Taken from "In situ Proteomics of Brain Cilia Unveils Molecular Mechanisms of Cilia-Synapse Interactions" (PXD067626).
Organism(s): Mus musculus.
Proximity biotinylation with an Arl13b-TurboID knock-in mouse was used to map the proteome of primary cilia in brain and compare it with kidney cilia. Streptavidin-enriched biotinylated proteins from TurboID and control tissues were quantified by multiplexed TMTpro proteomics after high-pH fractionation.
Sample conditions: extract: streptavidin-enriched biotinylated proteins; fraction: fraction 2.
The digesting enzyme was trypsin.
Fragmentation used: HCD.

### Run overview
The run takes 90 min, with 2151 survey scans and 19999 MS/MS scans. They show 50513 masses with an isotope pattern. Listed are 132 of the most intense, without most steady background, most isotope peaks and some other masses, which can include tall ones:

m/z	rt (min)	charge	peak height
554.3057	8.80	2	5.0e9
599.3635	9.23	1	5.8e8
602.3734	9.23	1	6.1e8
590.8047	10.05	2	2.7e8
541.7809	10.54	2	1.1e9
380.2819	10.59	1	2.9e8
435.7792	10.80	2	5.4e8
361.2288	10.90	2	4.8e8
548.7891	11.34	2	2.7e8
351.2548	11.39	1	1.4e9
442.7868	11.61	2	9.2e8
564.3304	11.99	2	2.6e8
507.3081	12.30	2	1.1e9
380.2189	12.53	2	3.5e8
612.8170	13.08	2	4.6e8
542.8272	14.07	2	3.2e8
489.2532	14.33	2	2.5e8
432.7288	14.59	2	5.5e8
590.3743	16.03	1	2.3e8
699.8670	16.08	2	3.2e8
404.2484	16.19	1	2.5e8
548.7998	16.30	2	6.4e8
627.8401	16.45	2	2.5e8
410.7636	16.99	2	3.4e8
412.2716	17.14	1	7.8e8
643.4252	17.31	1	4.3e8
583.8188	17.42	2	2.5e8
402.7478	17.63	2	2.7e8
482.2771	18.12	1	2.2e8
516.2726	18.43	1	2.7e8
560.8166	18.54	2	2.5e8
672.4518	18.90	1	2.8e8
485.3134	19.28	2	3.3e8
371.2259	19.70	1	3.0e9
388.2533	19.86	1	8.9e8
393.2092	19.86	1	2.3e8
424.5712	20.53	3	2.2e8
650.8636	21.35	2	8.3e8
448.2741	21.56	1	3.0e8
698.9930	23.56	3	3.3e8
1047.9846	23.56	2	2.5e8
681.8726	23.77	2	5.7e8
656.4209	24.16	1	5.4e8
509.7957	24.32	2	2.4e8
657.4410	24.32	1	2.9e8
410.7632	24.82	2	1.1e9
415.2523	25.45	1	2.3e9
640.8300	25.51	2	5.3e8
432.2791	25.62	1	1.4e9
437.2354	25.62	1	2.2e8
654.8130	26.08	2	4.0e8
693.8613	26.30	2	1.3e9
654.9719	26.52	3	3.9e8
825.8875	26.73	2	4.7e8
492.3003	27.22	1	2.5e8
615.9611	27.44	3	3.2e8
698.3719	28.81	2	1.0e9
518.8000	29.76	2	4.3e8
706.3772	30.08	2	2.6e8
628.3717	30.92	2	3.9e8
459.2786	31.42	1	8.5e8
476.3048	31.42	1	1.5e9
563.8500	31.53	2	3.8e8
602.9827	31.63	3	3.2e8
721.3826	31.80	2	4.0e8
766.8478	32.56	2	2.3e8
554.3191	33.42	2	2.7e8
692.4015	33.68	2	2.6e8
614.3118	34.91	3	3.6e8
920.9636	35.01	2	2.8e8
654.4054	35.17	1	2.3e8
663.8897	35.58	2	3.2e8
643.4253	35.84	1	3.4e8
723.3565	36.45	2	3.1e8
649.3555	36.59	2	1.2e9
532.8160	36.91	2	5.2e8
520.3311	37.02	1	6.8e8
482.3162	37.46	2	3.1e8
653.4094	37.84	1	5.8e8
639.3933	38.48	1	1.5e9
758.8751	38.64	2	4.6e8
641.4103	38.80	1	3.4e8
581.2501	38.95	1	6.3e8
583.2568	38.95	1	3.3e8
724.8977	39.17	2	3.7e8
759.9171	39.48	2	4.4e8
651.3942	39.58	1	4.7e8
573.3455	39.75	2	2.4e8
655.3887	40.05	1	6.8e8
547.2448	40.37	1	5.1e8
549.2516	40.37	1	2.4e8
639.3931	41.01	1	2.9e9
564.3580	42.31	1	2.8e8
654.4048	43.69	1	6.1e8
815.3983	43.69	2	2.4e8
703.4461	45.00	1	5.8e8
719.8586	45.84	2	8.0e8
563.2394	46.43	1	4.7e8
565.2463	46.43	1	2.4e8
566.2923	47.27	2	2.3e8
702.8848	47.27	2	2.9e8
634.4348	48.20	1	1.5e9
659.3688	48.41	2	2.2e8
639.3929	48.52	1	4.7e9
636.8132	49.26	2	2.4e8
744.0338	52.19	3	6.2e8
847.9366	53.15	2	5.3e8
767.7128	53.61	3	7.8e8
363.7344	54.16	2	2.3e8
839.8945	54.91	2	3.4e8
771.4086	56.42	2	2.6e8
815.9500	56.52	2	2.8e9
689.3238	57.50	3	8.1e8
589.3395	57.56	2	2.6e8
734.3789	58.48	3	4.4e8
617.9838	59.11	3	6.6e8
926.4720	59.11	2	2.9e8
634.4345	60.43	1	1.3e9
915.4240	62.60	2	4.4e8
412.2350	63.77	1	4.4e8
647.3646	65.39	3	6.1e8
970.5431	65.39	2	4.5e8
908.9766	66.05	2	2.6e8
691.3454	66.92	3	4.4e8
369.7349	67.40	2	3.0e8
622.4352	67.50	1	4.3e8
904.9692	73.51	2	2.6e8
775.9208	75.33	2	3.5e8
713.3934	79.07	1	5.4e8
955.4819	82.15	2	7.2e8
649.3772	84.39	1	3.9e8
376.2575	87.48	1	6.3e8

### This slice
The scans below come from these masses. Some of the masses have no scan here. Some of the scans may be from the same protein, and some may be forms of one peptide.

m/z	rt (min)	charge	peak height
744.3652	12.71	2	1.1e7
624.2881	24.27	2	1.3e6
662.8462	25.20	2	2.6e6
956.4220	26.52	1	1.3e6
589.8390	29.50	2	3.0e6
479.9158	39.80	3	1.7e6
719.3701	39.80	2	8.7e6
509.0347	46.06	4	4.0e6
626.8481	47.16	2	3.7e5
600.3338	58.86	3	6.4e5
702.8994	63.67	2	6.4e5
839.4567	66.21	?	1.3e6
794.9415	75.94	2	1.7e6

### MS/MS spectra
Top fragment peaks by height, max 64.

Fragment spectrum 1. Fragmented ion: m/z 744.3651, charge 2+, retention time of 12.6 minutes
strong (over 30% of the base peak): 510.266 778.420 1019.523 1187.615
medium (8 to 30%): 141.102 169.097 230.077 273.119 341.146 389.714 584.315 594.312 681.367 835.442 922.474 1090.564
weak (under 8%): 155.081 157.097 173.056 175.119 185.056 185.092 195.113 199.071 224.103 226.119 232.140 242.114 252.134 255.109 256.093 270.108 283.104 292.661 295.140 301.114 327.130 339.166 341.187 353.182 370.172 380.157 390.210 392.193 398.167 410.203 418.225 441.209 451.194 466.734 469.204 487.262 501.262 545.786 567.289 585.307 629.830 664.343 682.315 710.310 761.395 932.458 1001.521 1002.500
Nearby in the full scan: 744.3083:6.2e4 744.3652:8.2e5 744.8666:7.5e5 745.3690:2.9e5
Top hit: GDGAPAPSGPPPPGTGR (99%)
Source protein: Receptor expression-enhancing protein 1 (Reep1, Q8BGH4)
Assignments:
1019.52  y11
510.27  y11(2+)
1187.62  y13
778.42  y8
835.44  y9
681.37  y7
594.31  y13(2+)
922.47  y10
584.32  y6
1090.56  y12
230.08  b3
389.71  y8(2+)
169.10  int AP
141.10  int AP-CO
341.15  int DGAP
273.12  a4
441.21  a6
469.20  b6
487.26  y5
545.79  y12(2+)
301.11  b4
173.06  b2
185.09  int PS
226.12  int GAP
224.10  int PSG-H2O
410.20  int PAPSG
242.11  int PSG
501.26  y11-H2O(2+)
398.17  b5
1001.52  y11-H2O
451.19  b6-H2O
157.10  int PS-CO
155.08  int GP
370.17  a5
353.18  int PAPS
418.23  y9(2+)
380.16  b5-H2O
1002.50  y11-NH3
232.14  y2
710.31  b9
339.17  int PSGP
283.10  b4-H2O
390.21  y4
761.40  y8-NH3
175.12  y1
629.83  y14(2+)
664.34  y7-NH3
567.29  y6-NH3
585.31  y13-H2O(2+)
682.32  a9
252.13  int GPP
195.11  int PP

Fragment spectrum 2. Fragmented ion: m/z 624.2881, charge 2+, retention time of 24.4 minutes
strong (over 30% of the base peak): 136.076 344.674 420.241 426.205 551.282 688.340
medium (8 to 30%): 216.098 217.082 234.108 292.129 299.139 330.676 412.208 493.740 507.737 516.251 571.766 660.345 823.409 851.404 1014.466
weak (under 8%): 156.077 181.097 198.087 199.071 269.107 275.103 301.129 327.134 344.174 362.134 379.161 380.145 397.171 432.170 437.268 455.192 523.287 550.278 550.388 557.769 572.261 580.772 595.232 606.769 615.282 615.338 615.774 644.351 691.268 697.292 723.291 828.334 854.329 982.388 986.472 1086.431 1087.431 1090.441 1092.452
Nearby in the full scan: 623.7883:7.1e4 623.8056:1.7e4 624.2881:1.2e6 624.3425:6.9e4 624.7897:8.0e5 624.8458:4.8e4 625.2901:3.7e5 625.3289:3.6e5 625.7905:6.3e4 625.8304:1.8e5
Top hit: [TMTpro]-DMHYYQS (98%)
Source protein: Ras-related GTP-binding protein A (Rraga, Q80X95) (or a close relative)
Assignments:
688.34  b3
136.08  immonium Y
426.21  b4(2+)
551.28  b2
420.24  b1
851.40  b4
507.74  b5(2+)
660.35  a3
571.77  b6(2+)
216.10  y2-H2O
292.13  int YQ
217.08  y2-NH3
823.41  a4
1014.47  b5
234.11  y2
299.14  int YY-CO
432.17  int MHY
615.77  prec-NH3(2+)
269.11  int MH
327.13  int YY
986.47  a5
523.29  a2
380.15  y3-NH3
397.17  y3
828.33  y6
615.28  prec-H2O(2+)
301.13  int HY
455.19  int YYQ
697.29  y5
379.16  y3-H2O
595.23  int MHYY

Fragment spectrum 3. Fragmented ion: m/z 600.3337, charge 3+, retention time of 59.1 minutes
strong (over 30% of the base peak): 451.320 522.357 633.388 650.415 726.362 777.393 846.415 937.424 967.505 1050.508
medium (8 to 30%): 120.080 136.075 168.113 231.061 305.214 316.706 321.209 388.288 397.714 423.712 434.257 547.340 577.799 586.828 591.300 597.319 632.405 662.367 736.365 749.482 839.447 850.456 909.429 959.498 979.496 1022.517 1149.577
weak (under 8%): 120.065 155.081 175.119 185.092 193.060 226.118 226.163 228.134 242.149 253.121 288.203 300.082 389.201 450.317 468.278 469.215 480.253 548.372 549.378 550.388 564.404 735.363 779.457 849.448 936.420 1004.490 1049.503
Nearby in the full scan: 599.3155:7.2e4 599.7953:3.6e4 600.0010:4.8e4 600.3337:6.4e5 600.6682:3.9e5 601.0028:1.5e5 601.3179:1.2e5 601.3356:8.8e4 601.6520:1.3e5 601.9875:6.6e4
Top hit: [TMTpro]-EIDDC[Carbamidomethyl]LVQAK[TMTpro] (99%)
Source protein: Receptor expression-enhancing protein 1 (Reep1, Q8BGH4)
Assignments:
451.32  y1
937.42  b5
522.36  y2
650.42  y3
1050.51  b6
777.39  b4
633.39  y3-NH3
547.34  b2
662.37  b3
749.48  y4
434.26  b1
1149.58  b7
305.21  intact tag
1022.52  a6
909.43  a5
632.41  y3-H2O
231.06  int DD
228.13  int VQ
226.16  y1(2+)

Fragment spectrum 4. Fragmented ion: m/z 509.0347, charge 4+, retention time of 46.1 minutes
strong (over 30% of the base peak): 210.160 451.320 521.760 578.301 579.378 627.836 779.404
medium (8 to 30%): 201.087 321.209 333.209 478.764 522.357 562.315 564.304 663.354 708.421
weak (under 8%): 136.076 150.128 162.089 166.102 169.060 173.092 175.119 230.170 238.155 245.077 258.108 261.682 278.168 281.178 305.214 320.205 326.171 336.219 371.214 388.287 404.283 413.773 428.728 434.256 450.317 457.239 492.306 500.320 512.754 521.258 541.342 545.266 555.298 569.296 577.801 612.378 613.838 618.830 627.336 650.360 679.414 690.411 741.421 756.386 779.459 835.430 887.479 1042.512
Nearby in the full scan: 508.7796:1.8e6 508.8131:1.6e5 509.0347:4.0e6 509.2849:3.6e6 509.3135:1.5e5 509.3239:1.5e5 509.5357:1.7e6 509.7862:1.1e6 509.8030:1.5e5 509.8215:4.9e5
Top hit: [TMTpro]-VHAEN[Deamidated]GELVAEGAK[TMTpro] (99%)
Source protein: Dihydropyrimidinase-related protein 5 (Dpysl5, Q9EQF6)
Assignments:
578.30  b8(2+)
521.76  b7(2+)
451.32  y1
579.38  y3
627.84  b9(2+)
663.35  b10(2+)
522.36  y2
201.09  int AE
708.42  y4
779.46  y5
741.42  b4
258.11  int AEG
173.09  int AE-CO
569.30  b8-H2O(2+)
457.24  b6(2+)
261.68  y2(2+)
690.41  y4-H2O
371.21  b4(2+)
512.75  b7-H2O(2+)
428.73  b5(2+)
541.34  b2
305.21  intact tag
618.83  b9-H2O(2+)
612.38  b3
245.08  int EN[Deamidated]
404.28  b1
1042.51  b7
756.39  b12(2+)

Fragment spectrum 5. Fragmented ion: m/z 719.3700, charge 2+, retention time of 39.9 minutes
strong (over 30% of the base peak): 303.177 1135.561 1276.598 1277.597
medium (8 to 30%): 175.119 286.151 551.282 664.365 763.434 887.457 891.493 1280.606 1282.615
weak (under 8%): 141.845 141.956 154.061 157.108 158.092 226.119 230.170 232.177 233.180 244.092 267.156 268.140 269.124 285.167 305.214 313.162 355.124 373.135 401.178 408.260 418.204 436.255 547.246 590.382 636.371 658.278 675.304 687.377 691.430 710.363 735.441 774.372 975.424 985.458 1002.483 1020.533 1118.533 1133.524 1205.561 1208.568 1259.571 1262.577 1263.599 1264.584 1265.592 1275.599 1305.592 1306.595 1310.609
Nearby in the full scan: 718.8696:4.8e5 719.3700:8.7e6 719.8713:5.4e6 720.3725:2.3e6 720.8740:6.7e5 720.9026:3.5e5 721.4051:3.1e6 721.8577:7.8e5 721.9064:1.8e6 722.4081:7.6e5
Top hit: [TMTpro]-MDLVQEDQR (99%)
Source protein: Ras-related GTP-binding protein A (Rraga, Q80X95) (or a close relative)
Assignments:
303.18  y2
1135.56  b7
887.46  y7
551.28  b2
763.43  b4
664.37  b3
175.12  y1
891.49  b5
286.15  y2-NH3
1020.53  b6
1002.48  y8
436.26  b1
418.20  y3
675.30  y5
710.36  prec-H2O(2+)
285.17  y2-H2O
774.37  y6
735.44  a4
408.26  a1
658.28  y5-NH3
158.09  y1-NH3
401.18  y3-NH3
305.21  intact tag
373.14  int QED
244.09  int DQ
547.25  y4
157.11  y1-H2O
636.37  a3
355.12  int QED-H2O
985.46  y8-NH3
1118.53  b7-NH3

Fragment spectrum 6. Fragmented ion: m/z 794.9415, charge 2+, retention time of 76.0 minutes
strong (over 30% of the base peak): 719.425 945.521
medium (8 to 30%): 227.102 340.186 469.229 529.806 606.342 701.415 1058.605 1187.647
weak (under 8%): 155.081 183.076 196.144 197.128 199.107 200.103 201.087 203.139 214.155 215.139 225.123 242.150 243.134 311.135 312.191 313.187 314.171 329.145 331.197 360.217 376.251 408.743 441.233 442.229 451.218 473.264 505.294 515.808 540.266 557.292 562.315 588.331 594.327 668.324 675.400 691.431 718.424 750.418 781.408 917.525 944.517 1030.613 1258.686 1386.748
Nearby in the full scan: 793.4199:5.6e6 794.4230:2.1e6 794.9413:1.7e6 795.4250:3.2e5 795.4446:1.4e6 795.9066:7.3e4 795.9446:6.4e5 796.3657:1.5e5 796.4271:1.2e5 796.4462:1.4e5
Top hit: [TMTpro]-AETLPEIEAQLA (99%)
Source protein: Liprin-alpha-3 (Ppfia3, P60469)
Assignments:
719.43  b4
945.52  b6
227.10  int PE
606.34  b3
469.23  int PEIE
1058.61  b7
701.42  b4-H2O
340.19  int LPE
1187.65  b8
1258.69  b9
243.13  int EI
691.43  a4
200.10  int AQ
199.11  int PE-CO
313.19  y3-H2O
183.08  int EA-H2O
505.29  b2
668.32  int PEIEAQ
540.27  int PEIEA
312.19  int TLP
588.33  b3-H2O
311.14  int EAQ-H2O
197.13  int TL-H2O
314.17  y3-NH3
329.15  int EAQ
376.25  b1
441.23  int ETLP
917.53  a6
215.14  int TL
203.14  y2
1030.61  a7
214.16  int QL-CO
225.12  int EI-H2O
1386.75  b10
442.23  int IEAQ
242.15  int QL
201.09  int EA
331.20  y3

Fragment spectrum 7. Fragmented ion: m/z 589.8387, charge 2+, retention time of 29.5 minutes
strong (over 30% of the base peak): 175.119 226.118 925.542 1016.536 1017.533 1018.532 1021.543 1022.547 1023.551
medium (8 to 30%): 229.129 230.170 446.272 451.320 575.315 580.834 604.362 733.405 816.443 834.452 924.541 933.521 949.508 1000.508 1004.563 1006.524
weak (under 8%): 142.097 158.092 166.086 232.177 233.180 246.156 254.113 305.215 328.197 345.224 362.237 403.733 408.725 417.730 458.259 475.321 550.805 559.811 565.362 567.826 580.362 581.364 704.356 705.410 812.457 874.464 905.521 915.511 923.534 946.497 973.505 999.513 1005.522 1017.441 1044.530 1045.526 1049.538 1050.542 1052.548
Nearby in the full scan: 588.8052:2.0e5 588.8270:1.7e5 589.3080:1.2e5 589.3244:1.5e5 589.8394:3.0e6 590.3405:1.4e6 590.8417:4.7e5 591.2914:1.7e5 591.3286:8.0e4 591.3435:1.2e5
Top hit: [TMTpro]-GLEETVAR (99%)
Source protein: Kinesin heavy chain isoform 5A (Kif5a, P33175)
Assignments:
175.12  y1
834.45  b5
446.27  y4
733.41  b4
575.32  y5
933.52  b6
604.36  b3
1004.56  b7
816.44  b5-H2O
229.13  y2-NH3
580.83  prec-H2O(2+)
158.09  y1-NH3
475.32  b2
246.16  y2
345.22  y3
705.41  a4
362.24  b1
915.51  b6-H2O
704.36  y6
328.20  y3-NH3
905.52  a6
305.22  intact tag

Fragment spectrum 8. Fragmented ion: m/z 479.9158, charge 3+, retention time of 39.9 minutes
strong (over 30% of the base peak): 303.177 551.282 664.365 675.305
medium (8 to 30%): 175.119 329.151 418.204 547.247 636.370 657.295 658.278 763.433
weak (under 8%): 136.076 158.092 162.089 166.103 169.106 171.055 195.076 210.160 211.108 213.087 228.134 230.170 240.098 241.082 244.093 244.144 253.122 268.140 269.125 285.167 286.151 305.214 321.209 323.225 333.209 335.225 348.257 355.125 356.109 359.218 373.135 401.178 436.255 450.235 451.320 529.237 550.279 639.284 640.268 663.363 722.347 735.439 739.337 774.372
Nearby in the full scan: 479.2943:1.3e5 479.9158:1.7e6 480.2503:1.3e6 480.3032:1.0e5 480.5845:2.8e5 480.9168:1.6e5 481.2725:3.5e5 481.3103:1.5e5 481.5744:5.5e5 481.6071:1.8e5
Same neutral mass as scan 5, in a different charge state and at about the same time. The peaks in common include scan 5's b3, b4, y1, y2, y3, y4, y5 and y6.
Top hit: [TMTpro]-MDLVQEDQR (99%)
Source protein: Ras-related GTP-binding protein A (Rraga, Q80X95) (or a close relative)
Assignments:
664.37  b3
551.28  b2
675.31  y5
303.18  y2
547.25  y4
658.28  y5-NH3
763.43  b4
657.30  y5-H2O
636.37  a3
175.12  y1
418.20  y3
329.15  y5-H2O(2+)
774.37  y6
286.15  y2-NH3
436.26  b1
355.13  int QED-H2O
228.13  int VQ
735.44  a4
401.18  y3-NH3
285.17  y2-H2O
305.21  intact tag
158.09  y1-NH3
529.24  y4-H2O
244.09  int DQ
373.14  int QED

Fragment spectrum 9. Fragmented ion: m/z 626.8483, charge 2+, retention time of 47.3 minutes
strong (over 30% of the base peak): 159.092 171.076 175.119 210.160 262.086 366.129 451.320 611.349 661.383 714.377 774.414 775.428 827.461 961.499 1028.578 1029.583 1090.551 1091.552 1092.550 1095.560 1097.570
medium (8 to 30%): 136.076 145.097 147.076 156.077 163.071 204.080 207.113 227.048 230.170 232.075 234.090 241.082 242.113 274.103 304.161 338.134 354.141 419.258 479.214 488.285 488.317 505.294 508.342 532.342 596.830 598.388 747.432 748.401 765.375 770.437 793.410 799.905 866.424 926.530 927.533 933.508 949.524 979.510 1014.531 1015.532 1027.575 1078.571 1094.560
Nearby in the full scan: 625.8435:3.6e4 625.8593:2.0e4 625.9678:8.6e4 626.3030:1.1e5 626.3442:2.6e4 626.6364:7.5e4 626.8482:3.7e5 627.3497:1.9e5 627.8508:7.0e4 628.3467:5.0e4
Top hit: [TMTpro]-AEMETLVR (90%)
Source protein: Dihydropyrimidinase-related protein 5 (Dpysl5, Q9EQF6)
Assignments:
175.12  y1
961.50  b6-H2O
765.38  b4
866.42  b5
488.32  y4
505.29  b2
979.51  b6
748.40  y6
1078.57  b7

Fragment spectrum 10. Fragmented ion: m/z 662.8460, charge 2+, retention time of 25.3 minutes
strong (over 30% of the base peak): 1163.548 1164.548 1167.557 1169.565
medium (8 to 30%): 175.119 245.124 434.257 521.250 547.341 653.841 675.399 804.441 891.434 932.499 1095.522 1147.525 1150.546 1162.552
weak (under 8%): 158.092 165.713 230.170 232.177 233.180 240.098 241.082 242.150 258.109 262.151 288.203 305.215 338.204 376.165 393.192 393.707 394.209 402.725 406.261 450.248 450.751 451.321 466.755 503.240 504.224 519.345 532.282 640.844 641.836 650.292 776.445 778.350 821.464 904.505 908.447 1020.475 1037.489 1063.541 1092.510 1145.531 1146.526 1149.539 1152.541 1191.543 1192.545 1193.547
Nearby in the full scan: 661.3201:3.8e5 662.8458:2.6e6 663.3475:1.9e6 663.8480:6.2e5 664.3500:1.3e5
Top hit: [TMTpro]-ELQEQMSR (99%)
Source protein: eIF5-mimic protein 2 (Bzw1, Q9CQC6)
Assignments:
891.43  y7
804.44  b4
175.12  y1
521.25  y4
932.50  b5
434.26  b1
675.40  b3
547.34  b2
653.84  prec-H2O(2+)
245.12  y2-NH3
1063.54  b6
778.35  y6
158.09  y1-NH3
650.29  y5
406.26  a1
376.17  y3-NH3
393.19  y3
262.15  y2
503.24  y4-H2O
904.51  a5
305.22  intact tag
776.45  a4
504.22  y4-NH3
519.35  a2

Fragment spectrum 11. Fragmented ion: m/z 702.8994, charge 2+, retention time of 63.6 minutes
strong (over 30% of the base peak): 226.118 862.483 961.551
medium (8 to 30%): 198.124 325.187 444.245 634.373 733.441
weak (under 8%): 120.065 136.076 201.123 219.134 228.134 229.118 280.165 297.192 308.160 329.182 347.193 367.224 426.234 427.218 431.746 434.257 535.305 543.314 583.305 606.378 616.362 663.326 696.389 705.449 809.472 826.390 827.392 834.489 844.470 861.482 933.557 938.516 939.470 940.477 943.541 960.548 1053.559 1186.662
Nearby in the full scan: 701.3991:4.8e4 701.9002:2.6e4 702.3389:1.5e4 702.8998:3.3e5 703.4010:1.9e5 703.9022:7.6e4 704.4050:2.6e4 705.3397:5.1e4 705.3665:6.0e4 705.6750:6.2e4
Top hit: [TMTpro]-ETVVEVPQVT (99%)
Source protein: Transitional endoplasmic reticulum ATPase (Vcp, Q01853)
Assignments:
862.48  b5
961.55  b6
226.12  int PQ
325.19  int VPQ
733.44  b4
634.37  b3
444.25  y4
198.12  int PQ-CO
535.31  b2
933.56  a6
434.26  b1
834.49  a5
427.22  y4-NH3
229.12  int VE
1186.66  b8
606.38  a3
219.13  y2
616.36  b3-H2O
120.07  y1
329.18  y3-H2O
943.54  b6-H2O
201.12  y2-H2O
426.23  y4-H2O
347.19  y3
705.45  a4
228.13  int QV
543.31  y5
844.47  b5-H2O

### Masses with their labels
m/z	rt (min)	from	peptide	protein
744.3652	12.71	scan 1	GDGAPAPSGPPPPGTGR	Reep1
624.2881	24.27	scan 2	[TMTpro]-DMHYYQS	Rraga (or a close relative)
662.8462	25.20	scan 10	[TMTpro]-ELQEQMSR	Bzw1
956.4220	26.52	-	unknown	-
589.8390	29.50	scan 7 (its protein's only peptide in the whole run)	[TMTpro]-GLEETVAR	Kif5a (rests on one peptide)
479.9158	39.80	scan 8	[TMTpro]-MDLVQEDQR	Rraga (or a close relative)
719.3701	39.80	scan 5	[TMTpro]-MDLVQEDQR	Rraga (or a close relative)
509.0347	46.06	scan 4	[TMTpro]-VHAEN[Deamidated]GELVAEGAK[TMTpro]	Dpysl5
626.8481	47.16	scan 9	[TMTpro]-AEMETLVR	Dpysl5
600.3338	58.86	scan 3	[TMTpro]-EIDDC[Carbamidomethyl]LVQAK[TMTpro]	Reep1
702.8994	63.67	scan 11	[TMTpro]-ETVVEVPQVT	Vcp
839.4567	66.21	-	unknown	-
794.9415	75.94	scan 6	[TMTpro]-AETLPEIEAQLA	Ppfia3

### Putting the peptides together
- Scans 1 and 3: 2 peptides of Receptor expression-enhancing protein 1 (Reep1, Q8BGH4). These scans cover residues 102-111 and 161-177 of its 201 residues.
- Scans 2, 5 and 8: 2 peptides of Ras-related GTP-binding protein A (Rraga, Q80X95). These scans cover residues 102-108 and 129-137 of its 313 residues. Each could also come from a close relative.
- Scans 4 and 9: 2 peptides of Dihydropyrimidinase-related protein 5 (Dpysl5, Q9EQF6). These scans cover residues 143-150 and 190-203 of its 564 residues.